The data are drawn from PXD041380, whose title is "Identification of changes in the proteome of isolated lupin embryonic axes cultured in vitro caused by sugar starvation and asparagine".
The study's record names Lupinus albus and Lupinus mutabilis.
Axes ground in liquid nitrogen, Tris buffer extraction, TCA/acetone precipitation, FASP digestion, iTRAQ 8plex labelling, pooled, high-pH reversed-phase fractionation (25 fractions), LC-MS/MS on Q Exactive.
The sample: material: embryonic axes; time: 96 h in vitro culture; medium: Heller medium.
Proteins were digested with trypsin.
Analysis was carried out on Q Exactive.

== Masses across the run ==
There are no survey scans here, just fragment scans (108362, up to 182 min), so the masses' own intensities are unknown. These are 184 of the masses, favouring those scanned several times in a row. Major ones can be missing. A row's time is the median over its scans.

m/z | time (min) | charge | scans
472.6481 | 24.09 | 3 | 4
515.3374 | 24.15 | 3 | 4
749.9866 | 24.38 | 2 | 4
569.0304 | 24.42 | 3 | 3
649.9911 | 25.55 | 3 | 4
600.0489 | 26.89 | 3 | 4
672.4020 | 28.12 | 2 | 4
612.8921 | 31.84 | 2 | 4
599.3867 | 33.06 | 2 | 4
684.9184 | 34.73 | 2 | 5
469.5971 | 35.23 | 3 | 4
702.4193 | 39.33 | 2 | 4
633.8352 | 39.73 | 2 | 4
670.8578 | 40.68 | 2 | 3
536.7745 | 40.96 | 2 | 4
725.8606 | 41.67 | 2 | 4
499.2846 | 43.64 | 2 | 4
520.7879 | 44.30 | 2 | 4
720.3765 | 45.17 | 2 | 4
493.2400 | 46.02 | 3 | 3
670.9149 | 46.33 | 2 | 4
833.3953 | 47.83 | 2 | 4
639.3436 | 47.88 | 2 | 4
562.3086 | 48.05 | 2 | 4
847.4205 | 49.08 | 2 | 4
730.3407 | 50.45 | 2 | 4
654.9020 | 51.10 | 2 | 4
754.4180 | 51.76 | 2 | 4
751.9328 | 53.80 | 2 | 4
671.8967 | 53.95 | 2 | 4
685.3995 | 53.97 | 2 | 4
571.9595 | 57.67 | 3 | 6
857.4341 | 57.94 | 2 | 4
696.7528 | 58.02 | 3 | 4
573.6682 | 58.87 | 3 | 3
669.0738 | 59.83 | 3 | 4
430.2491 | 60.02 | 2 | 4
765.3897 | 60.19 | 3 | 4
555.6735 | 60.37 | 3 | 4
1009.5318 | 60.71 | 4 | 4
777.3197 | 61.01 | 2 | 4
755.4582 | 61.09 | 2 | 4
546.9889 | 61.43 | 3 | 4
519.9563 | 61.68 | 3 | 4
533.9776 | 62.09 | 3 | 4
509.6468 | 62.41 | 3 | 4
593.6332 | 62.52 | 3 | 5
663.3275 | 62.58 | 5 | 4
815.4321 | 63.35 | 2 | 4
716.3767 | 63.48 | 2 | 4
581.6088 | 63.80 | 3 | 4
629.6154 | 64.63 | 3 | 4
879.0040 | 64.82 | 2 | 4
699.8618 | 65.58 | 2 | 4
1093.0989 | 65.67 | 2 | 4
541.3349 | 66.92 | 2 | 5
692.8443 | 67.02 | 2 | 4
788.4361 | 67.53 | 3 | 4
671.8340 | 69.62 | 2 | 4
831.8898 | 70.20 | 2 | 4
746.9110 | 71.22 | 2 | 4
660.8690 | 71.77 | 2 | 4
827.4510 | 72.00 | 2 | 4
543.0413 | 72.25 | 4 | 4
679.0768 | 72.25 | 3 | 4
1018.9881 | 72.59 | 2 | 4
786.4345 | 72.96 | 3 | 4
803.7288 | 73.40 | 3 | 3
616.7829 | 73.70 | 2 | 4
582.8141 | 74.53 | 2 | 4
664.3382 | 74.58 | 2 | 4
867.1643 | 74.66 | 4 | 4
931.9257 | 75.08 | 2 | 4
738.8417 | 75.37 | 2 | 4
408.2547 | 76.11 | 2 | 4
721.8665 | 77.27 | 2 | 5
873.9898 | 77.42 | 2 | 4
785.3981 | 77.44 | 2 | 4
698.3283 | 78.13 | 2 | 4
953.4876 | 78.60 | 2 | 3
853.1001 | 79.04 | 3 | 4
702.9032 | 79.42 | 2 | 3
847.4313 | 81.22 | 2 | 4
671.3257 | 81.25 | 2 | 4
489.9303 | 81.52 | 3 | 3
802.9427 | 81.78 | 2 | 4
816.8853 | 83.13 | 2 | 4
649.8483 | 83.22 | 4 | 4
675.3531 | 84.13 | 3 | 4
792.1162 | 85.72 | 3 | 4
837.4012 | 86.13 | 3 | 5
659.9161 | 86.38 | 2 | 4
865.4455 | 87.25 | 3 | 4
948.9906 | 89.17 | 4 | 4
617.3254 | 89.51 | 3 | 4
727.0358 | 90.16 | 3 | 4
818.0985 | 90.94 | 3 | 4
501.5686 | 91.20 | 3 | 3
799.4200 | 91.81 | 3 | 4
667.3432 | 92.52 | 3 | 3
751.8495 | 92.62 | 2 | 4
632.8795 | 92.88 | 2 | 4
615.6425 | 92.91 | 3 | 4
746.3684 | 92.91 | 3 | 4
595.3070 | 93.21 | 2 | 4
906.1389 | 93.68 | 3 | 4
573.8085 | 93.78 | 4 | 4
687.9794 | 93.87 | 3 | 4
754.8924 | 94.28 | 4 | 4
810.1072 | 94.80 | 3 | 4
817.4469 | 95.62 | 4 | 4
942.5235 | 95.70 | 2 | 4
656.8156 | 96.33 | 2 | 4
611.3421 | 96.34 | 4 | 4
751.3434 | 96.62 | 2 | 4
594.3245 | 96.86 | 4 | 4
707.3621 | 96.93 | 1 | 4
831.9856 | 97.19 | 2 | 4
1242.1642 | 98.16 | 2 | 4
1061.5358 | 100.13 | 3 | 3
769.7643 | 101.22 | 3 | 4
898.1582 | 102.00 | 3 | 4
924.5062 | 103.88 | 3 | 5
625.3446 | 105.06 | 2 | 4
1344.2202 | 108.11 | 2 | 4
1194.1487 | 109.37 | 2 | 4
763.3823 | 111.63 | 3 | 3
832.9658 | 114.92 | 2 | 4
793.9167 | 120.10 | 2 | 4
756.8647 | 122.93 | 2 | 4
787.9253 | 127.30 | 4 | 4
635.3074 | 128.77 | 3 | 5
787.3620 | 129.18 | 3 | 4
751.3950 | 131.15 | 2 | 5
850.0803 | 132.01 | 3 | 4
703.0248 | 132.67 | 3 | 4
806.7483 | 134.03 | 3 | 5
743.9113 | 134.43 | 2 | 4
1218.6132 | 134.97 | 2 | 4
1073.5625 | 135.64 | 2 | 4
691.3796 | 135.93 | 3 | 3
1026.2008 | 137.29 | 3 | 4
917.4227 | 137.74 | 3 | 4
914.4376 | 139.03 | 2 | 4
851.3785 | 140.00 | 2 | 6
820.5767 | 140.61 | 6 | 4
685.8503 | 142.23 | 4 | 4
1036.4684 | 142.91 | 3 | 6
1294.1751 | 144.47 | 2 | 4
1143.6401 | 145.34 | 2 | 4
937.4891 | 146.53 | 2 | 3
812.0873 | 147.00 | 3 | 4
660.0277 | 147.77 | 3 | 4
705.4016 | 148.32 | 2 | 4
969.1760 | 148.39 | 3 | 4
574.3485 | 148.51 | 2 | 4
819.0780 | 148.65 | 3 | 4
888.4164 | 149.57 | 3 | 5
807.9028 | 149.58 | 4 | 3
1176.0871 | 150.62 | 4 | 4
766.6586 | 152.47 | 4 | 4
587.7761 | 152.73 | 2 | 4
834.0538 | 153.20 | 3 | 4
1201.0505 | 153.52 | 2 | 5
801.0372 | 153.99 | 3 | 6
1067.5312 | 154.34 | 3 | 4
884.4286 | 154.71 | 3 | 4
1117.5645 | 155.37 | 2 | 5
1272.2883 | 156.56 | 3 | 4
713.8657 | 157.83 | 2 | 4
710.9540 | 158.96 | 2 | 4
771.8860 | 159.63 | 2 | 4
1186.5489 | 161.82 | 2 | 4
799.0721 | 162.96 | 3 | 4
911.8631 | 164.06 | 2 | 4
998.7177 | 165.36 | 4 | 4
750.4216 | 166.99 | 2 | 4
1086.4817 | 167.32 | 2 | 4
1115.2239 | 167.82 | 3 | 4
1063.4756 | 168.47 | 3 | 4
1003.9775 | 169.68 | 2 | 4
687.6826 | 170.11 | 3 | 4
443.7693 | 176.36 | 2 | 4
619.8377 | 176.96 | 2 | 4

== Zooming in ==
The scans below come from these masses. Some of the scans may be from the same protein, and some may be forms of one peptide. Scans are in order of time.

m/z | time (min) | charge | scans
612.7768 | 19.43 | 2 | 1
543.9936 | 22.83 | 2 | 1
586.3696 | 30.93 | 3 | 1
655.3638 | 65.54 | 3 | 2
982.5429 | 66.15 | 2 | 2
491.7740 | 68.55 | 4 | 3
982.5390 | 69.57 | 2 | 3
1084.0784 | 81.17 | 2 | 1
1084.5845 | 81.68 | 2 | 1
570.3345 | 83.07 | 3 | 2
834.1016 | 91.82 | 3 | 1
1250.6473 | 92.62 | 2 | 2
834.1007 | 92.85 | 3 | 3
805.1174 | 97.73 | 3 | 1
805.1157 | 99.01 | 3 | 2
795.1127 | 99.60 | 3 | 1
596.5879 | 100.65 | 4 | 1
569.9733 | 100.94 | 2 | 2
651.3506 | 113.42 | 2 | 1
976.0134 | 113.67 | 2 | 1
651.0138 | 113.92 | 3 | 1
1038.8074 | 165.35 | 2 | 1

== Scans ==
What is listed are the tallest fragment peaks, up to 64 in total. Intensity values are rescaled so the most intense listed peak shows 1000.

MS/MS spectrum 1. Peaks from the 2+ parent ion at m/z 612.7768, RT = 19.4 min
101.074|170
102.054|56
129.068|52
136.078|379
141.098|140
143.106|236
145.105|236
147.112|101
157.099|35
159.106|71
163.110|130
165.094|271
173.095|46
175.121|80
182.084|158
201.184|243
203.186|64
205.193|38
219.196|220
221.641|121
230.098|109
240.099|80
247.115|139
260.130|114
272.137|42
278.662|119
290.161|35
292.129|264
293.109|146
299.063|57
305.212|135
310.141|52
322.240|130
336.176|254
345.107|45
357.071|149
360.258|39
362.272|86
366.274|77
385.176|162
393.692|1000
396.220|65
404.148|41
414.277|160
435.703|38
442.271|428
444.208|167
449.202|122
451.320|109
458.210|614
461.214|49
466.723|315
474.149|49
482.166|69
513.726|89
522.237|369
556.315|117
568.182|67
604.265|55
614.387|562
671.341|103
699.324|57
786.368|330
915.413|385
Interpretation: [iTRAQ8plex]-HNDDEQY
Estimated probability: 98%
Source protein: Putative Heat shock protein Hsp90 family (Lalb_Chr20g0115331, A0A6A4NTX6, Lupinus albus)
Fragment annotation:
| m/z | ion |
|---|---|
| 182.084 | y1 |
| 310.141 | y2 |
| 442.271 | b1 |
| 556.315 | b2 |
| 671.341 | b3 |
| 786.368 | b4 |
| 393.692 | b4^2+ |
| 915.413 | b5 |
| 458.210 | b5^2+ |
| 522.237 | b6^2+ |
| 292.129 | y2-18 |
| 293.109 | y2-17 |
| 385.176 | b4-17^2+ |
| 449.202 | b5-18^2+ |
| 513.726 | b6-17^2+ |
| 414.277 | a1 |
| 604.265 | prec-17^2+ |
| 345.107 | internal NDD |
| 474.149 | internal NDDE |
| 102.054 | Imm-E |
| 136.078 | Imm-Y |
| 305.212 | whole tag |

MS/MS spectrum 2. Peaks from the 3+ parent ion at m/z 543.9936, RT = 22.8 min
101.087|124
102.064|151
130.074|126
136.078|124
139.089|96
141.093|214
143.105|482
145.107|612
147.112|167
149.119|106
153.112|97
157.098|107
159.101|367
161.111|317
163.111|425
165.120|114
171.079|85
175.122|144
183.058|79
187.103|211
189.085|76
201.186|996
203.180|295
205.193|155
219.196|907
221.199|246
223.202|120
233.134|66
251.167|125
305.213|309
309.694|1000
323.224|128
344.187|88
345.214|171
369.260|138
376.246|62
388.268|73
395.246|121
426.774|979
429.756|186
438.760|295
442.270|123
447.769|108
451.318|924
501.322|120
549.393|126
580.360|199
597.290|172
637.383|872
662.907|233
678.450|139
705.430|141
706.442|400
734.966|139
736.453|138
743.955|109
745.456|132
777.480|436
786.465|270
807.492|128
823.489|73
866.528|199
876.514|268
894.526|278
Interpretation: [iTRAQ8plex]-AIELYVGEK[iTRAQ8plex]
Estimated probability: 98%
Source protein: Transmembrane protein (Lalb_Chr05g0229901, A0A6A4QKV5, Lupinus albus)
Fragment annotation:
| m/z | ion |
|---|---|
| 451.318 | y1 |
| 580.360 | y2 |
| 637.383 | y3 |
| 736.453 | y4 |
| 376.246 | b1 |
| 894.526 | b5 |
| 876.514 | b5-18 |
| 866.528 | a5 |
| 136.078 | Imm-Y |
| 305.213 | whole tag |

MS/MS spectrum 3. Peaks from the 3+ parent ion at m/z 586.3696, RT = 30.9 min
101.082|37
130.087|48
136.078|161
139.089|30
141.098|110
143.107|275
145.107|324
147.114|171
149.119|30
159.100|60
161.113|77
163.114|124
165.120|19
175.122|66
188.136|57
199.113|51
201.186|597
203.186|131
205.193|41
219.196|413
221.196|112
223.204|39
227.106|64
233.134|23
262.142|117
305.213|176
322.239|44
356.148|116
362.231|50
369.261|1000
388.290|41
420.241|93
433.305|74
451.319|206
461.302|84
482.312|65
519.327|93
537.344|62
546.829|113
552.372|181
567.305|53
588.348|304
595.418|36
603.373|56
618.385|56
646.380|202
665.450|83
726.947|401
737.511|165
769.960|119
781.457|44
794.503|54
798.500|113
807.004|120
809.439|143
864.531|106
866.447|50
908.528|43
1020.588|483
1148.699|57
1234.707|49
Interpretation: [iTRAQ8plex]-K[iTRAQ8plex]PEEITK[iTRAQ8plex]
Estimated probability: 98%
Source protein: Putative Heat shock protein Hsp90 family (Lalb_Chr20g0115331, A0A6A4NTX6, Lupinus albus)
Fragment annotation:
| m/z | ion |
|---|---|
| 451.319 | y1 |
| 552.372 | y2 |
| 665.450 | y3 |
| 794.503 | y4 |
| 1020.588 | y6 |
| 737.511 | b1 |
| 369.261 | b1^2+ |
| 482.312 | b3^2+ |
| 546.829 | b4^2+ |
| 603.373 | b5^2+ |
| 433.305 | y1-18 |
| 356.148 | internal PEE |
| 305.213 | whole tag |

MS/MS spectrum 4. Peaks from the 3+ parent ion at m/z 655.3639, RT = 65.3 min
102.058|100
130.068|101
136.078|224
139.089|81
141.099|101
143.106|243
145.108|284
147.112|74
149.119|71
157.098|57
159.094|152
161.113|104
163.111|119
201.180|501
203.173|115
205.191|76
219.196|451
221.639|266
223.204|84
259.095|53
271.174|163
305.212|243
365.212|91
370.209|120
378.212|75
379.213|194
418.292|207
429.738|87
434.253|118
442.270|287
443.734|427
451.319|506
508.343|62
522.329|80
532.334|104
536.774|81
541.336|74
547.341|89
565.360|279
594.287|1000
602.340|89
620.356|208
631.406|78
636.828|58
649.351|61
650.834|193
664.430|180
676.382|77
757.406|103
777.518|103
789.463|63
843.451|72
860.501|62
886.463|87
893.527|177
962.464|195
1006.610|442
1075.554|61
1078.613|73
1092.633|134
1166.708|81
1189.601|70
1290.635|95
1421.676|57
Interpretation: [iTRAQ8plex]-EVSHEWDLVNK[iTRAQ8plex]
Estimated probability: 99%
Source protein: Putative Heat shock protein Hsp90 family (Lalb_Chr20g0115331, A0A6A4NTX6, Lupinus albus)
Fragment annotation:
| m/z | ion |
|---|---|
| 451.319 | y1 |
| 565.360 | y2 |
| 664.430 | y3 |
| 777.518 | y4 |
| 1078.613 | y6 |
| 434.253 | b1 |
| 620.356 | b3 |
| 757.406 | b4 |
| 379.213 | b4^2+ |
| 886.463 | b5 |
| 443.734 | b5^2+ |
| 536.774 | b6^2+ |
| 594.287 | b7^2+ |
| 650.834 | b8^2+ |
| 602.340 | b3-18 |
| 370.209 | b4-18^2+ |
| 649.351 | prec-18^3+ |
| 159.094 | Imm-W |
| 305.212 | whole tag |

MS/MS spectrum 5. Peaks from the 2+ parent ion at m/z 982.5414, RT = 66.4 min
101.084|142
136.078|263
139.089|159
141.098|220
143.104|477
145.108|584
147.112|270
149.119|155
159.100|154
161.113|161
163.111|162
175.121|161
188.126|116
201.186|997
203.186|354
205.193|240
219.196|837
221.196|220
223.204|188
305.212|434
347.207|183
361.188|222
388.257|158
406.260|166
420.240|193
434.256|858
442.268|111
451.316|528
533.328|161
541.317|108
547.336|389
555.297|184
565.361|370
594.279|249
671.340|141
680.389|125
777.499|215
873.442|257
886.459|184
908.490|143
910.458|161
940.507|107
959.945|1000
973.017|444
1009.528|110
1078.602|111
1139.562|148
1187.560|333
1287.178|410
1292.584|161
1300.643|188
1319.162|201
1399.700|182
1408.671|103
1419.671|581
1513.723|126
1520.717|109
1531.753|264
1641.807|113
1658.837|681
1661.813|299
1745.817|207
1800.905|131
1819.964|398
Same neutral mass as scan 4, in a different charge state. The peaks in common include that scan's b1, b5, b7^2+, y1, y2 and y6.
Interpretation: [iTRAQ8plex]-EVSHEWDLVNK[iTRAQ8plex]
Estimated probability: 99%
Source protein: Putative Heat shock protein Hsp90 family (Lalb_Chr20g0115331, A0A6A4NTX6, Lupinus albus)
Fragment annotation:
| m/z | ion |
|---|---|
| 451.316 | y1 |
| 565.361 | y2 |
| 777.499 | y4 |
| 1078.602 | y6 |
| 434.256 | b1 |
| 533.328 | b2 |
| 886.459 | b5 |
| 1187.560 | b7 |
| 594.279 | b7^2+ |
| 1300.643 | b8 |
| 1399.700 | b9 |
| 406.260 | a1 |
| 305.212 | whole tag |

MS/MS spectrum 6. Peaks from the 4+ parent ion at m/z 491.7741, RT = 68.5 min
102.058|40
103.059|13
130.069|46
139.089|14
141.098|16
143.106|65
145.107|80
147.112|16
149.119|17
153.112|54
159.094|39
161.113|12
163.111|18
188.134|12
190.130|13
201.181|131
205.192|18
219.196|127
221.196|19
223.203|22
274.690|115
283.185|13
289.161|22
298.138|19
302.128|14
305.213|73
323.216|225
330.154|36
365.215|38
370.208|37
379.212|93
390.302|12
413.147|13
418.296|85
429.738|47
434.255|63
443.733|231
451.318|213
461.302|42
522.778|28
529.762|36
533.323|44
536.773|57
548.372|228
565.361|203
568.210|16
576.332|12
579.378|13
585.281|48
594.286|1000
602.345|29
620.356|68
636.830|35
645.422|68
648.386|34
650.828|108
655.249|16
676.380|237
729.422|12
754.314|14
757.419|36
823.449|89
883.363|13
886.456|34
The same neutral mass as scan 5, in a different charge state, but 2 min later. The peaks in common include that scan's b1, b2, b5, b7^2+, y1 and y2.
Interpretation: [iTRAQ8plex]-EVSHEWDLVNK[iTRAQ8plex]
Estimated probability: 99%
Source protein: Putative Heat shock protein Hsp90 family (Lalb_Chr20g0115331, A0A6A4NTX6, Lupinus albus)
Fragment annotation:
| m/z | ion |
|---|---|
| 451.318 | y1 |
| 565.361 | y2 |
| 283.185 | y2^2+ |
| 434.255 | b1 |
| 533.323 | b2 |
| 620.356 | b3 |
| 757.419 | b4 |
| 379.212 | b4^2+ |
| 886.456 | b5 |
| 443.733 | b5^2+ |
| 536.773 | b6^2+ |
| 594.286 | b7^2+ |
| 650.828 | b8^2+ |
| 602.345 | b3-18 |
| 370.208 | b4-18^2+ |
| 585.281 | b7-18^2+ |
| 729.422 | a4 |
| 159.094 | Imm-W |
| 305.213 | whole tag |

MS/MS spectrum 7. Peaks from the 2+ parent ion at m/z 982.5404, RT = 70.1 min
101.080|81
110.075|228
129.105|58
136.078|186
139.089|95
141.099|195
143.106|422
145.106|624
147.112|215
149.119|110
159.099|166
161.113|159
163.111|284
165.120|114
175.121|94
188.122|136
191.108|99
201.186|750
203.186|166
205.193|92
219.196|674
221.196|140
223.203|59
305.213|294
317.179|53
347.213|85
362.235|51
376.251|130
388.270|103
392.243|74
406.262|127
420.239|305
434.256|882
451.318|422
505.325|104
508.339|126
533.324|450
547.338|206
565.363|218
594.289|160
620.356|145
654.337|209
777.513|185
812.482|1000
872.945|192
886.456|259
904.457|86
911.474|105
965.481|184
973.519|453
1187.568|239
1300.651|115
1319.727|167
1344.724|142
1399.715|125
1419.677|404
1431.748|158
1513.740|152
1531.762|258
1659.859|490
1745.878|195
Same neutral mass as scan 6, at another charge, but 2 min later. Shared peaks include that scan's b1, b2, b3, b5, b7^2+, y1 and y2.
Interpretation: [iTRAQ8plex]-EVSHEWDLVNK[iTRAQ8plex]
Estimated probability: 99%
Source protein: Putative Heat shock protein Hsp90 family (Lalb_Chr20g0115331, A0A6A4NTX6, Lupinus albus)
Fragment annotation:
| m/z | ion |
|---|---|
| 451.318 | y1 |
| 565.363 | y2 |
| 777.513 | y4 |
| 1344.724 | y8 |
| 1431.748 | y9 |
| 434.256 | b1 |
| 533.324 | b2 |
| 620.356 | b3 |
| 886.456 | b5 |
| 1187.568 | b7 |
| 594.289 | b7^2+ |
| 1300.651 | b8 |
| 1399.715 | b9 |
| 406.262 | a1 |
| 505.325 | a2 |
| 305.213 | whole tag |

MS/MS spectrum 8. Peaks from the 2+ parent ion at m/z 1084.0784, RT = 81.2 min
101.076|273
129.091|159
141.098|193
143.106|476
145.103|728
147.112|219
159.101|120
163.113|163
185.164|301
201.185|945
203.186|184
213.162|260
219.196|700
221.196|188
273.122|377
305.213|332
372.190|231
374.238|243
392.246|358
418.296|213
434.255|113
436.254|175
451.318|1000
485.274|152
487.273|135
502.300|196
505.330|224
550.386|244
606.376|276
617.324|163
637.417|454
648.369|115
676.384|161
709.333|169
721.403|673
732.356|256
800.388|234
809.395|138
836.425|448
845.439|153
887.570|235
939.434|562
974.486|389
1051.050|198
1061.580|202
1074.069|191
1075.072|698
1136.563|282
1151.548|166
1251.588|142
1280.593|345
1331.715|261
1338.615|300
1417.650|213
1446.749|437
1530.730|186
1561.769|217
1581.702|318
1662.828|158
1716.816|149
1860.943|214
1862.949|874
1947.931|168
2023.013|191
Interpretation: [iTRAQ8plex]-SLTN[Deamidated]DWEEHLSVK[iTRAQ8plex]
Estimated probability: 99%
Source protein: Putative Heat shock protein Hsp90 family (Lalb_Chr20g0115331, A0A6A4NTX6, Lupinus albus)
Fragment annotation:
| m/z | ion |
|---|---|
| 451.318 | y1 |
| 550.386 | y2 |
| 637.417 | y3 |
| 887.570 | y5 |
| 1331.715 | y8 |
| 1446.749 | y9 |
| 1561.769 | y10 |
| 1662.828 | y11 |
| 392.246 | b1 |
| 505.330 | b2 |
| 606.376 | b3 |
| 721.403 | b4 |
| 836.425 | b5 |
| 1151.548 | b7 |
| 1280.593 | b8 |
| 1417.650 | b9 |
| 709.333 | b9^2+ |
| 1530.730 | b10 |
| 809.395 | b11^2+ |
| 1716.816 | b12 |
| 800.388 | b11-18^2+ |
| 1075.072 | prec-18^2+ |
| 305.213 | whole tag |

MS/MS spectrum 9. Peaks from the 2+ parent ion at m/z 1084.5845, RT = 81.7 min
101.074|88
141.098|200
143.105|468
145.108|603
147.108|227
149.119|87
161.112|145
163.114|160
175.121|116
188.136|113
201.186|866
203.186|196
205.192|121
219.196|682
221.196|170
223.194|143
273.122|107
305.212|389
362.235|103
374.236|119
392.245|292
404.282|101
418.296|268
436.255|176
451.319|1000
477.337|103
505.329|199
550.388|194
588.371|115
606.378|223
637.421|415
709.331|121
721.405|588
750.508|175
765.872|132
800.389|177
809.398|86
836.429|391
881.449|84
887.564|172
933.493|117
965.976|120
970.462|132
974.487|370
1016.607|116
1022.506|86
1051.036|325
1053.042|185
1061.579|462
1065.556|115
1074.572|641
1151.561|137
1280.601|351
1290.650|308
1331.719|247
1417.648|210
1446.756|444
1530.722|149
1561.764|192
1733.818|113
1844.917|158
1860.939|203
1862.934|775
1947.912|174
Interpretation: [iTRAQ8plex]-SLTN[Deamidated]DWEEHLSVK[iTRAQ8plex] as its M+1 isotope
Estimated probability: 90%
Source protein: Putative Heat shock protein Hsp90 family (Lalb_Chr20g0115331, A0A6A4NTX6, Lupinus albus)
Fragment annotation:
| m/z | ion |
|---|---|
| 451.319 | y1 |
| 550.388 | y2 |
| 637.421 | y3 |
| 750.508 | y4 |
| 887.564 | y5 |
| 1016.607 | y6 |
| 1331.719 | y8 |
| 1446.756 | y9 |
| 1561.764 | y10 |
| 392.245 | b1 |
| 505.329 | b2 |
| 606.378 | b3 |
| 721.405 | b4 |
| 836.429 | b5 |
| 1022.506 | b6 |
| 1151.561 | b7 |
| 1280.601 | b8 |
| 1417.648 | b9 |
| 709.331 | b9^2+ |
| 1530.722 | b10 |
| 765.872 | b10^2+ |
| 809.398 | b11^2+ |
| 588.371 | b3-18 |
| 800.389 | b11-18^2+ |
| 477.337 | a2 |
| 305.212 | whole tag |

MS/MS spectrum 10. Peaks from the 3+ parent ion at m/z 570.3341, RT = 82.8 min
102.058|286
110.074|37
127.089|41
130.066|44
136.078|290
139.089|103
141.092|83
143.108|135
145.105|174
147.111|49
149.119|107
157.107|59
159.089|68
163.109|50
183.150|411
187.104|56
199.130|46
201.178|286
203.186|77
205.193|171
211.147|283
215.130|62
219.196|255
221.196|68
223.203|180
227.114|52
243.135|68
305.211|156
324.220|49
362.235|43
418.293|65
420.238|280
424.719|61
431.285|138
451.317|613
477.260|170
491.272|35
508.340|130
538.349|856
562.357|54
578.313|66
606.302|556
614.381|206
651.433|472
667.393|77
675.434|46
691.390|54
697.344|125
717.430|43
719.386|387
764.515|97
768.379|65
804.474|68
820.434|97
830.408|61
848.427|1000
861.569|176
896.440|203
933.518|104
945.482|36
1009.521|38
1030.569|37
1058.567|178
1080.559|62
Interpretation: [iTRAQ8plex]-N[Deamidated]GELEPLLSK[iTRAQ8plex]
Estimated probability: 99%
Source protein: Putative thioredoxin-disulfide reductase (Lalb_Chr06g0170891, A0A6A4QEI8, Lupinus albus)
Fragment annotation:
| m/z | ion |
|---|---|
| 451.317 | y1 |
| 538.349 | y2 |
| 651.433 | y3 |
| 764.515 | y4 |
| 861.569 | y5 |
| 431.285 | y5^2+ |
| 420.238 | b1 |
| 477.260 | b2 |
| 606.302 | b3 |
| 719.386 | b4 |
| 848.427 | b5 |
| 945.482 | b6 |
| 1058.567 | b7 |
| 578.313 | a3 |
| 691.390 | a4 |
| 820.434 | a5 |
| 1030.569 | a7 |
| 243.135 | internal EL |
| 305.211 | whole tag |

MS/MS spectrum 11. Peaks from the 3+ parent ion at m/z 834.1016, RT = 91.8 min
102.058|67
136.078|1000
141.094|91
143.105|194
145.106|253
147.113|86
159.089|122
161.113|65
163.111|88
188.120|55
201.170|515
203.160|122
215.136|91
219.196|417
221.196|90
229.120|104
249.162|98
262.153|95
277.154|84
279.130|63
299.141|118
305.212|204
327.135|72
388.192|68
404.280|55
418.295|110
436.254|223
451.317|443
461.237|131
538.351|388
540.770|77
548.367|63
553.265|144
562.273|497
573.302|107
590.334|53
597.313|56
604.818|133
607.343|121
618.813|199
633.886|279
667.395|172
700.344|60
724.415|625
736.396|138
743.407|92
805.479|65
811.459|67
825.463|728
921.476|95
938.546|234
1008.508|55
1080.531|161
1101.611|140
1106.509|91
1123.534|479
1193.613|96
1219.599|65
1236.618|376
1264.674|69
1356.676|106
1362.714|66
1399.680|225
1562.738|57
Interpretation: M[Oxidation]K[iTRAQ8plex]EGQNDIYYITGESK[iTRAQ8plex]
Estimated probability: 99%
Source protein: a variant or close relative of Putative Heat shock protein Hsp90 family (Lalb_Chr20g0115331, A0A6A4NTX6, Lupinus albus)
Fragment annotation:
| m/z | ion |
|---|---|
| 451.317 | y1 |
| 538.351 | y2 |
| 667.395 | y3 |
| 724.415 | y4 |
| 825.463 | y5 |
| 938.546 | y6 |
| 1101.611 | y7 |
| 1264.674 | y8 |
| 1008.508 | b6 |
| 1123.534 | b7 |
| 562.273 | b7^2+ |
| 1236.618 | b8 |
| 618.813 | b8^2+ |
| 1399.680 | b9 |
| 700.344 | b9^2+ |
| 1562.738 | b10 |
| 1106.509 | b7-17 |
| 553.265 | b7-18^2+ |
| 1219.599 | b8-17 |
| 229.120 | internal DI |
| 249.162 | internal IY-28 |
| 277.154 | internal IY |
| 299.141 | internal YY-28 |
| 327.135 | internal YY |
| 136.078 | Imm-Y |
| 305.212 | whole tag |

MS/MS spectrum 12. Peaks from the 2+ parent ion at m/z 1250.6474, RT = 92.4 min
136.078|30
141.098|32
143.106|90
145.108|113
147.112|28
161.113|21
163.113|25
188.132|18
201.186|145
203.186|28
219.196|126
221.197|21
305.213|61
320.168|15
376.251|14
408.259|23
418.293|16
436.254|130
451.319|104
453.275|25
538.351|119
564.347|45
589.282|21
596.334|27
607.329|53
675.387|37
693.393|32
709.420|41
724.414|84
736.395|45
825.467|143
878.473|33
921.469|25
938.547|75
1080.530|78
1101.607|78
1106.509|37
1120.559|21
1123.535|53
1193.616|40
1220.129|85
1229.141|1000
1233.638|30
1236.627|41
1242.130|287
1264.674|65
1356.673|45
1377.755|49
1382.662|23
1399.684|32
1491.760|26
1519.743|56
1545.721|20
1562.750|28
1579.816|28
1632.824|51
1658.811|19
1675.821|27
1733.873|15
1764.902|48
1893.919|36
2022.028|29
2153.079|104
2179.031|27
The same neutral mass as scan 11, at another charge. Shared peaks include scan 11's b10, y1, y2, y4, y5, y6, y7 and y8.
Interpretation: M[Oxidation]K[iTRAQ8plex]EGQNDIYYITGESK[iTRAQ8plex]
Estimated probability: 99%
Source protein: a variant or close relative of Putative Heat shock protein Hsp90 family (Lalb_Chr20g0115331, A0A6A4NTX6, Lupinus albus)
Fragment annotation:
| m/z | ion |
|---|---|
| 451.319 | y1 |
| 538.351 | y2 |
| 724.414 | y4 |
| 825.467 | y5 |
| 938.547 | y6 |
| 1101.607 | y7 |
| 1264.674 | y8 |
| 1377.755 | y9 |
| 1123.535 | b7 |
| 1236.627 | b8 |
| 1399.684 | b9 |
| 1562.750 | b10 |
| 1675.821 | b11 |
| 1106.509 | b7-17 |
| 1382.662 | b9-17 |
| 1545.721 | b10-17 |
| 1658.811 | b11-17 |
| 1242.130 | prec-17^2+ |
| 136.078 | Imm-Y |
| 305.213 | whole tag |

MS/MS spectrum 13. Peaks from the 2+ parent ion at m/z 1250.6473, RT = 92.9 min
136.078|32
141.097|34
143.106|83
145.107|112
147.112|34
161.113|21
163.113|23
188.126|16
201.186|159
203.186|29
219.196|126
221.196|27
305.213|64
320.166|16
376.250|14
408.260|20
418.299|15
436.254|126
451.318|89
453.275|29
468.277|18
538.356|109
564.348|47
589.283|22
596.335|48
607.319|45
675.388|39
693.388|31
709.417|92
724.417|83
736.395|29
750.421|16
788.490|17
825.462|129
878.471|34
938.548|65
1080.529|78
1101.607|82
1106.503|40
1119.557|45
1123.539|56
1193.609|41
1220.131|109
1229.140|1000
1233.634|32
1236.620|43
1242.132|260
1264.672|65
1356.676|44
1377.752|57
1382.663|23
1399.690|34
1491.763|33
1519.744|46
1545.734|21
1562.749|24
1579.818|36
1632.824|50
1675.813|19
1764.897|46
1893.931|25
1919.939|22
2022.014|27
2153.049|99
Same precursor as scan 12. Recurring here: that scan's y1, y2, y4, y5, y6, y7, y8 and y9.
Interpretation: M[Oxidation]K[iTRAQ8plex]EGQNDIYYITGESK[iTRAQ8plex]
Estimated probability: 99%
Source protein: a variant or close relative of Putative Heat shock protein Hsp90 family (Lalb_Chr20g0115331, A0A6A4NTX6, Lupinus albus)
Fragment annotation:
| m/z | ion |
|---|---|
| 451.318 | y1 |
| 538.356 | y2 |
| 724.417 | y4 |
| 825.462 | y5 |
| 938.548 | y6 |
| 1101.607 | y7 |
| 1264.672 | y8 |
| 1377.752 | y9 |
| 1123.539 | b7 |
| 1236.620 | b8 |
| 1399.690 | b9 |
| 1562.749 | b10 |
| 1675.813 | b11 |
| 1106.503 | b7-17 |
| 1382.663 | b9-17 |
| 1545.734 | b10-17 |
| 1242.132 | prec-17^2+ |
| 136.078 | Imm-Y |
| 305.213 | whole tag |

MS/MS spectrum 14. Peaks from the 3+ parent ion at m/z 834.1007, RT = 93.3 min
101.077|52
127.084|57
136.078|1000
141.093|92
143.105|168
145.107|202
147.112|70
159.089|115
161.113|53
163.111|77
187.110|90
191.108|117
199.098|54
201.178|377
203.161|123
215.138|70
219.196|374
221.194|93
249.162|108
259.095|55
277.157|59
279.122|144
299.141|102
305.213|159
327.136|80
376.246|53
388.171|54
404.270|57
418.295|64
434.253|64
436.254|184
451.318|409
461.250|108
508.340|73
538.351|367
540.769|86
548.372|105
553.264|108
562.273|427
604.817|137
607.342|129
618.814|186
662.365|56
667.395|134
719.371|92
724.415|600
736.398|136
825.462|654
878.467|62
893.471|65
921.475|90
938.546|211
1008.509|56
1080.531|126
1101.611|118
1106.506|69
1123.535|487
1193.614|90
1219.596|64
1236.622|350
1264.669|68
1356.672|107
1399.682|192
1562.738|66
Same neutral mass as scan 12, in a different charge state. Shared peaks include scan 12's b10, y1, y2, y4, y5, y6, y7 and y8.
Interpretation: M[Oxidation]K[iTRAQ8plex]EGQNDIYYITGESK[iTRAQ8plex]
Estimated probability: 99%
Source protein: a variant or close relative of Putative Heat shock protein Hsp90 family (Lalb_Chr20g0115331, A0A6A4NTX6, Lupinus albus)
Fragment annotation:
| m/z | ion |
|---|---|
| 451.318 | y1 |
| 538.351 | y2 |
| 667.395 | y3 |
| 724.415 | y4 |
| 825.462 | y5 |
| 938.546 | y6 |
| 1101.611 | y7 |
| 1264.669 | y8 |
| 1008.509 | b6 |
| 1123.535 | b7 |
| 562.273 | b7^2+ |
| 1236.622 | b8 |
| 618.814 | b8^2+ |
| 1399.682 | b9 |
| 1562.738 | b10 |
| 1106.506 | b7-17 |
| 553.264 | b7-18^2+ |
| 1219.596 | b8-17 |
| 215.138 | internal IT |
| 249.162 | internal IY-28 |
| 277.157 | internal IY |
| 299.141 | internal YY-28 |
| 327.136 | internal YY |
| 136.078 | Imm-Y |
| 305.213 | whole tag |

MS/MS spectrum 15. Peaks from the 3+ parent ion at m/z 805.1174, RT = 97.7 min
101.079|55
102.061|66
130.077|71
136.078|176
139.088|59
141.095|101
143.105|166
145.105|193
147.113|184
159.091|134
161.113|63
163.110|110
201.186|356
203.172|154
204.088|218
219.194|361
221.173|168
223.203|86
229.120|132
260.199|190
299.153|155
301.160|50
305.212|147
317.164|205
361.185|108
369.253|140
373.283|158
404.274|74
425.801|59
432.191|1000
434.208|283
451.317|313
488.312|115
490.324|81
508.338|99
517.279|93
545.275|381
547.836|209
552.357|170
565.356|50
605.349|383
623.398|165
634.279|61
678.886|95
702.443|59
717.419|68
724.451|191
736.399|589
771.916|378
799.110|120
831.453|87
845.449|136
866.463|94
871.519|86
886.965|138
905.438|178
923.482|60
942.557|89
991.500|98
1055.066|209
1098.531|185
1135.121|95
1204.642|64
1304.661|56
Interpretation: [iTRAQ8plex]-K[iTRAQ8plex]LEDDFDAFTATK[iTRAQ8plex]
Estimated probability: 99%
Source protein: a variant or close relative of UspA domain-containing protein (LLUT_LOCUS29963, A0AAV1Y708, Lupinus luteus)
Fragment annotation:
| m/z | ion |
|---|---|
| 451.317 | y1 |
| 552.357 | y2 |
| 623.398 | y3 |
| 724.451 | y4 |
| 871.519 | y5 |
| 942.557 | y6 |
| 1204.642 | y8 |
| 425.801 | b2^2+ |
| 490.324 | b3^2+ |
| 547.836 | b4^2+ |
| 605.349 | b5^2+ |
| 678.886 | b6^2+ |
| 736.399 | b7^2+ |
| 771.916 | b8^2+ |
| 845.449 | b9^2+ |
| 886.965 | b10-18^2+ |
| 799.110 | prec-18^3+ |
| 305.212 | whole tag |

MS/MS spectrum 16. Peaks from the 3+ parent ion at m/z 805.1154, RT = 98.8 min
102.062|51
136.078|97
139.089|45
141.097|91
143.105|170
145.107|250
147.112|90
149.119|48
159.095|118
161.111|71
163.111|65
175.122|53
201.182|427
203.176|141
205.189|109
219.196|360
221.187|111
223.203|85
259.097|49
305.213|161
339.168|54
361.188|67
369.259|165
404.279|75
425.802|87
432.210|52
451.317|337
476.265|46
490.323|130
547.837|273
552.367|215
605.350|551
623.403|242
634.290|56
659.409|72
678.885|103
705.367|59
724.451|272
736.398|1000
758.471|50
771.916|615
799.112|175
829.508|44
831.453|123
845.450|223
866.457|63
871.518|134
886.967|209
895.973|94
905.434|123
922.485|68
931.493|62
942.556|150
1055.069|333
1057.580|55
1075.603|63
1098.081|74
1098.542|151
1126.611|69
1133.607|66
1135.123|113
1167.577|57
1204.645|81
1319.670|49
The same precursor as scan 15. Recurring here: that scan's b9^2+, y1, y2, y3, y4, y5, y6 and y8.
Interpretation: [iTRAQ8plex]-K[iTRAQ8plex]LEDDFDAFTATK[iTRAQ8plex]
Estimated probability: 99%
Source protein: a variant or close relative of UspA domain-containing protein (LLUT_LOCUS29963, A0AAV1Y708, Lupinus luteus)
Fragment annotation:
| m/z | ion |
|---|---|
| 451.317 | y1 |
| 552.367 | y2 |
| 623.403 | y3 |
| 724.451 | y4 |
| 871.518 | y5 |
| 942.556 | y6 |
| 1057.580 | y7 |
| 1204.645 | y8 |
| 1319.670 | y9 |
| 369.259 | b1^2+ |
| 425.802 | b2^2+ |
| 490.323 | b3^2+ |
| 547.837 | b4^2+ |
| 605.350 | b5^2+ |
| 678.885 | b6^2+ |
| 736.398 | b7^2+ |
| 771.916 | b8^2+ |
| 845.450 | b9^2+ |
| 895.973 | b10^2+ |
| 931.493 | b11^2+ |
| 886.967 | b10-18^2+ |
| 922.485 | b11-18^2+ |
| 799.112 | prec-18^3+ |
| 305.213 | whole tag |

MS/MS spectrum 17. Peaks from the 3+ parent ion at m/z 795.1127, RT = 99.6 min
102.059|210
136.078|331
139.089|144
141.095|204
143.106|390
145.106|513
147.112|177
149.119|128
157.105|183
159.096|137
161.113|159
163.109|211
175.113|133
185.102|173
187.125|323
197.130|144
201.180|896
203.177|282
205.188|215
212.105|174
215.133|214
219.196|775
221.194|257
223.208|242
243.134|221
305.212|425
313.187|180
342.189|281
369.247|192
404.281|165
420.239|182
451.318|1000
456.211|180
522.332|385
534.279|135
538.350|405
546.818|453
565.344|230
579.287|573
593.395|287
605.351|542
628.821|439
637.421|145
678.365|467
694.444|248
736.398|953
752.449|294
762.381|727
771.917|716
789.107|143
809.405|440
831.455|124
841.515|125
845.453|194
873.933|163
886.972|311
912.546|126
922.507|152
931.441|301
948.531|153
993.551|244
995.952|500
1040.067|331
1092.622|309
Interpretation: [iTRAQ8plex]-K[iTRAQ8plex]LEDDFDAFTAAK[iTRAQ8plex]
Estimated probability: 99%
Source protein: UspA domain-containing protein (LLUT_LOCUS29963, A0AAV1Y708, Lupinus luteus)
Fragment annotation:
| m/z | ion |
|---|---|
| 451.318 | y1 |
| 593.395 | y3 |
| 694.444 | y4 |
| 841.515 | y5 |
| 912.546 | y6 |
| 605.351 | b5^2+ |
| 736.398 | b7^2+ |
| 771.917 | b8^2+ |
| 845.453 | b9^2+ |
| 886.972 | b10-18^2+ |
| 789.107 | prec-18^3+ |
| 305.212 | whole tag |

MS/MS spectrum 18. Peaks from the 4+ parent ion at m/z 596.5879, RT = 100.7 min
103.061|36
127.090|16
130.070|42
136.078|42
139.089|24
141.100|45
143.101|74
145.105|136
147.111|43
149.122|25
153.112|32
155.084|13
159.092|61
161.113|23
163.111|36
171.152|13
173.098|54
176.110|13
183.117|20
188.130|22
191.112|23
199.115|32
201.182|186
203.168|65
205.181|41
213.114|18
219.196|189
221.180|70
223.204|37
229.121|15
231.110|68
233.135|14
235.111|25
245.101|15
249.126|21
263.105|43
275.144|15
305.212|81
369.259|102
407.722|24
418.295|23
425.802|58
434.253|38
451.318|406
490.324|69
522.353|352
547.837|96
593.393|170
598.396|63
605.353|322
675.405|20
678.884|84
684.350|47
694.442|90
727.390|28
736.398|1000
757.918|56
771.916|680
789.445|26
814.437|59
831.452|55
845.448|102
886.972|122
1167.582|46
Same neutral mass as scan 17, at another charge. Recurring here: scan 17's b5^2+, b7^2+, b8^2+, b9^2+, y1, y3 and y4.
Interpretation: [iTRAQ8plex]-K[iTRAQ8plex]LEDDFDAFTAAK[iTRAQ8plex]
Estimated probability: 99%
Source protein: UspA domain-containing protein (LLUT_LOCUS29963, A0AAV1Y708, Lupinus luteus)
Fragment annotation:
| m/z | ion |
|---|---|
| 451.318 | y1 |
| 522.353 | y2 |
| 593.393 | y3 |
| 694.442 | y4 |
| 369.259 | b1^2+ |
| 425.802 | b2^2+ |
| 490.324 | b3^2+ |
| 547.837 | b4^2+ |
| 605.353 | b5^2+ |
| 678.884 | b6^2+ |
| 736.398 | b7^2+ |
| 771.916 | b8^2+ |
| 845.448 | b9^2+ |
| 727.390 | b7-18^2+ |
| 886.972 | b10-18^2+ |
| 249.126 | internal FT |
| 263.105 | internal DF |
| 305.212 | whole tag |

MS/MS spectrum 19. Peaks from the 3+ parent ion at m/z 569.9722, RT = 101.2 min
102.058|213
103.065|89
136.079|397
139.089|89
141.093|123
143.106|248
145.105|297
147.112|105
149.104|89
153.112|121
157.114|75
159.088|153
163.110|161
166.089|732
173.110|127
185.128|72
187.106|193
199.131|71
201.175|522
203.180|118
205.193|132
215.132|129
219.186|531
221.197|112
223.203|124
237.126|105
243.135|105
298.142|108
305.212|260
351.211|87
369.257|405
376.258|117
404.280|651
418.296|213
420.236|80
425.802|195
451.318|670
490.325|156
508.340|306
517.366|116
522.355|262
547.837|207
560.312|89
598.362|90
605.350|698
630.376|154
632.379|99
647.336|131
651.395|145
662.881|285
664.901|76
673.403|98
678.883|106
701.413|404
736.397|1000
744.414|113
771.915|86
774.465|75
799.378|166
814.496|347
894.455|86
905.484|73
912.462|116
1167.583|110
Compared with scan 17, this peptide measures about 675.42 Da lighter. Shared peaks include that scan's b5^2+, b7^2+ and b8^2+. Shifted by that mass: that scan's y5 to 166.089 (y1 here), y6 to 237.126 (y2 here).
Interpretation: [iTRAQ8plex]-K[iTRAQ8plex]LEDDFDAF
Estimated probability: 99%
Source protein: UspA domain-containing protein (LLUT_LOCUS29963, A0AAV1Y708, Lupinus luteus)
Fragment annotation:
| m/z | ion |
|---|---|
| 166.089 | y1 |
| 237.126 | y2 |
| 369.257 | b1^2+ |
| 425.802 | b2^2+ |
| 490.325 | b3^2+ |
| 547.837 | b4^2+ |
| 605.350 | b5^2+ |
| 678.883 | b6^2+ |
| 736.397 | b7^2+ |
| 771.915 | b8^2+ |
| 305.212 | whole tag |

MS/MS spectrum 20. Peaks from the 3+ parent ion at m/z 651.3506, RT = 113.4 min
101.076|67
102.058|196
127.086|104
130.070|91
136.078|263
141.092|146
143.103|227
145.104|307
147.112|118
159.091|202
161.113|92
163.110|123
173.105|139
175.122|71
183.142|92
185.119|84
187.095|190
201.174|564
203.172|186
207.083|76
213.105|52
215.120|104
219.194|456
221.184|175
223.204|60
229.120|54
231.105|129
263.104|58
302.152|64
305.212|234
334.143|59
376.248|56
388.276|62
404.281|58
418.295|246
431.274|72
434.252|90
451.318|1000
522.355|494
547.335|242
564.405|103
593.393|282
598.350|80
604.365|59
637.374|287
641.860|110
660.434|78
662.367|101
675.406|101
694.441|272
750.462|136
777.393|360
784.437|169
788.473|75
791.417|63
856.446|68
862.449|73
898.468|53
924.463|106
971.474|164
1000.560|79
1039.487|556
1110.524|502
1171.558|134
Interpretation: [iTRAQ8plex]-LEDDFDAFTAAK[iTRAQ8plex] as its M+1 isotope
Estimated probability: 99%
Source protein: UspA domain-containing protein (LLUT_LOCUS29963, A0AAV1Y708, Lupinus luteus)
Fragment annotation:
| m/z | ion |
|---|---|
| 451.318 | y1 |
| 522.355 | y2 |
| 593.393 | y3 |
| 694.441 | y4 |
| 418.295 | b1 |
| 547.335 | b2 |
| 662.367 | b3 |
| 777.393 | b4 |
| 924.463 | b5 |
| 1039.487 | b6 |
| 1110.524 | b7 |
| 305.212 | whole tag |

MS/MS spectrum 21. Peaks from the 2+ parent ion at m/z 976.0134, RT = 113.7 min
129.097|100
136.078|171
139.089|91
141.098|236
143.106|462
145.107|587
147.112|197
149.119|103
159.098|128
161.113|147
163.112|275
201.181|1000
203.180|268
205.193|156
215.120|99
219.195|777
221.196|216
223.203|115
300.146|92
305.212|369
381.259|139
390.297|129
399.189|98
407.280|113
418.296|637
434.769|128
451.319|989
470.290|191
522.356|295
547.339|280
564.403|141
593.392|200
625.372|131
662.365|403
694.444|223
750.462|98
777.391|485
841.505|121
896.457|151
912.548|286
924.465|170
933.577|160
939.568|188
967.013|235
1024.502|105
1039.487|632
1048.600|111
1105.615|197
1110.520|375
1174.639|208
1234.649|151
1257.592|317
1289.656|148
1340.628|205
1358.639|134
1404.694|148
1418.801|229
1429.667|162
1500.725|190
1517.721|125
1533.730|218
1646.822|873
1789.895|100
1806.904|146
Against scan 17, this peptide measures about 432.30 Da lighter. The peaks in common include that scan's y1, y3, y4, y5 and y6.
Interpretation: [iTRAQ8plex]-LEDDFDAFTAAK[iTRAQ8plex]
Estimated probability: 99%
Source protein: UspA domain-containing protein (LLUT_LOCUS29963, A0AAV1Y708, Lupinus luteus)
Fragment annotation:
| m/z | ion |
|---|---|
| 451.319 | y1 |
| 522.356 | y2 |
| 593.392 | y3 |
| 694.444 | y4 |
| 841.505 | y5 |
| 912.548 | y6 |
| 1174.639 | y8 |
| 1289.656 | y9 |
| 1404.694 | y10 |
| 1533.730 | y11 |
| 418.296 | b1 |
| 547.339 | b2 |
| 662.365 | b3 |
| 777.391 | b4 |
| 924.465 | b5 |
| 1039.487 | b6 |
| 1110.520 | b7 |
| 1257.592 | b8 |
| 1358.639 | b9 |
| 1429.667 | b10 |
| 1500.725 | b11 |
| 1340.628 | b9-18 |
| 390.297 | a1 |
| 967.013 | prec-18^2+ |
| 305.212 | whole tag |

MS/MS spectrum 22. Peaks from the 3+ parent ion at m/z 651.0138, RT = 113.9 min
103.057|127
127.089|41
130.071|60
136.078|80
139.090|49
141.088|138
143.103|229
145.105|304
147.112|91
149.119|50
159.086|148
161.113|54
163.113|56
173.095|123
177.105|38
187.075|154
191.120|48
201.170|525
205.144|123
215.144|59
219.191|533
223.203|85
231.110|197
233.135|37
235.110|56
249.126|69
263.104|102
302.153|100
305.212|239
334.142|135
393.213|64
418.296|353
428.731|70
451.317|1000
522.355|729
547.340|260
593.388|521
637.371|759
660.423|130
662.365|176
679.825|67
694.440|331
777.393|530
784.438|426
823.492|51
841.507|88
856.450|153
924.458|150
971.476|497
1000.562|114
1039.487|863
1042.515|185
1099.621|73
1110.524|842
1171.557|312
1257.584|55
The same neutral mass as scan 21, in a different charge state and at about the same time. The peaks in common include scan 21's b6, b7, b8, y1, y2, y3, y4 and y5.
Interpretation: [iTRAQ8plex]-LEDDFDAFTAAK[iTRAQ8plex]
Estimated probability: 99%
Source protein: UspA domain-containing protein (LLUT_LOCUS29963, A0AAV1Y708, Lupinus luteus)
Fragment annotation:
| m/z | ion |
|---|---|
| 451.317 | y1 |
| 522.355 | y2 |
| 593.388 | y3 |
| 694.440 | y4 |
| 841.507 | y5 |
| 418.296 | b1 |
| 547.340 | b2 |
| 662.365 | b3 |
| 777.393 | b4 |
| 924.458 | b5 |
| 1039.487 | b6 |
| 1110.524 | b7 |
| 1257.584 | b8 |
| 823.492 | y5-18 |
| 263.104 | internal DF |
| 334.142 | internal FDA |
| 305.212 | whole tag |

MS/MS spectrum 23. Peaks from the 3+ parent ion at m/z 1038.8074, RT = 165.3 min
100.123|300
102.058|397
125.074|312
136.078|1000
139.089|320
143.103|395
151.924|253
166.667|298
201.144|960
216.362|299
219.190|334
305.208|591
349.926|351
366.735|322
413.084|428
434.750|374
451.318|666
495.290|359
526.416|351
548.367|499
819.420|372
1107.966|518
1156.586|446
Interpretation: no reliable match

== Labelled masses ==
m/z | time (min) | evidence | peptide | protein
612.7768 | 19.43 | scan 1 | [iTRAQ8plex]-HNDDEQY | Putative Heat shock protein Hsp90 family (A0A6A4NTX6)
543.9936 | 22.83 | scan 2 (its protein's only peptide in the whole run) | [iTRAQ8plex]-AIELYVGEK[iTRAQ8plex] | Transmembrane protein (A0A6A4QKV5) (rests on one peptide)
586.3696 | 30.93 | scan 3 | [iTRAQ8plex]-K[iTRAQ8plex]PEEITK[iTRAQ8plex] | Putative Heat shock protein Hsp90 family (A0A6A4NTX6)
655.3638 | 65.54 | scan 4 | [iTRAQ8plex]-EVSHEWDLVNK[iTRAQ8plex] | Putative Heat shock protein Hsp90 family (A0A6A4NTX6)
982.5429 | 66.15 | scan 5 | [iTRAQ8plex]-EVSHEWDLVNK[iTRAQ8plex] | Putative Heat shock protein Hsp90 family (A0A6A4NTX6)
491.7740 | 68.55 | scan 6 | [iTRAQ8plex]-EVSHEWDLVNK[iTRAQ8plex] | Putative Heat shock protein Hsp90 family (A0A6A4NTX6)
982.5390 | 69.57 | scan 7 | [iTRAQ8plex]-EVSHEWDLVNK[iTRAQ8plex] | Putative Heat shock protein Hsp90 family (A0A6A4NTX6)
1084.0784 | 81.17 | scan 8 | [iTRAQ8plex]-SLTN[Deamidated]DWEEHLSVK[iTRAQ8plex] | Putative Heat shock protein Hsp90 family (A0A6A4NTX6)
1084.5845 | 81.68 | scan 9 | [iTRAQ8plex]-SLTN[Deamidated]DWEEHLSVK[iTRAQ8plex] as its M+1 isotope | Putative Heat shock protein Hsp90 family (A0A6A4NTX6)
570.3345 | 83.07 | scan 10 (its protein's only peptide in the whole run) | [iTRAQ8plex]-N[Deamidated]GELEPLLSK[iTRAQ8plex] | Putative thioredoxin-disulfide reductase (A0A6A4QEI8) (rests on one peptide)
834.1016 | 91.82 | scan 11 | M[Oxidation]K[iTRAQ8plex]EGQNDIYYITGESK[iTRAQ8plex] | a variant or close relative of Putative Heat shock protein Hsp90 family (A0A6A4NTX6)
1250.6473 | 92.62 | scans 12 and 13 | M[Oxidation]K[iTRAQ8plex]EGQNDIYYITGESK[iTRAQ8plex] | a variant or close relative of Putative Heat shock protein Hsp90 family (A0A6A4NTX6)
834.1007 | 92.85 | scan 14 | M[Oxidation]K[iTRAQ8plex]EGQNDIYYITGESK[iTRAQ8plex] | a variant or close relative of Putative Heat shock protein Hsp90 family (A0A6A4NTX6)
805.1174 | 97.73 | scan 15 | [iTRAQ8plex]-K[iTRAQ8plex]LEDDFDAFTATK[iTRAQ8plex] | a variant or close relative of UspA domain-containing protein (A0AAV1Y708)
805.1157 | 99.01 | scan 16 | [iTRAQ8plex]-K[iTRAQ8plex]LEDDFDAFTATK[iTRAQ8plex] | a variant or close relative of UspA domain-containing protein (A0AAV1Y708)
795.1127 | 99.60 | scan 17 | [iTRAQ8plex]-K[iTRAQ8plex]LEDDFDAFTAAK[iTRAQ8plex] | UspA domain-containing protein (A0AAV1Y708)
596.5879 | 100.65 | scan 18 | [iTRAQ8plex]-K[iTRAQ8plex]LEDDFDAFTAAK[iTRAQ8plex] | UspA domain-containing protein (A0AAV1Y708)
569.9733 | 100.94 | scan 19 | [iTRAQ8plex]-K[iTRAQ8plex]LEDDFDAF | UspA domain-containing protein (A0AAV1Y708)
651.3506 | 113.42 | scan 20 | [iTRAQ8plex]-LEDDFDAFTAAK[iTRAQ8plex] as its M+1 isotope | UspA domain-containing protein (A0AAV1Y708)
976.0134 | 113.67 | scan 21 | [iTRAQ8plex]-LEDDFDAFTAAK[iTRAQ8plex] | UspA domain-containing protein (A0AAV1Y708)
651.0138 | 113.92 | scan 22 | [iTRAQ8plex]-LEDDFDAFTAAK[iTRAQ8plex] | UspA domain-containing protein (A0AAV1Y708)
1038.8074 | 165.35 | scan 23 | unknown | -

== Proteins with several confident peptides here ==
- Scans 1, 3, 4, 5, 6, 7, 8, 9, 11, 12, 13 and 14: 5 peptides of Putative Heat shock protein Hsp90 family (Lalb_Chr20g0115331, A0A6A4NTX6, Lupinus albus) or of its close relatives.
- Scans 15, 16, 17, 18, 19, 20, 21 and 22: 4 peptides of UspA domain-containing protein (LLUT_LOCUS29963, A0AAV1Y708, Lupinus luteus) or of its close relatives.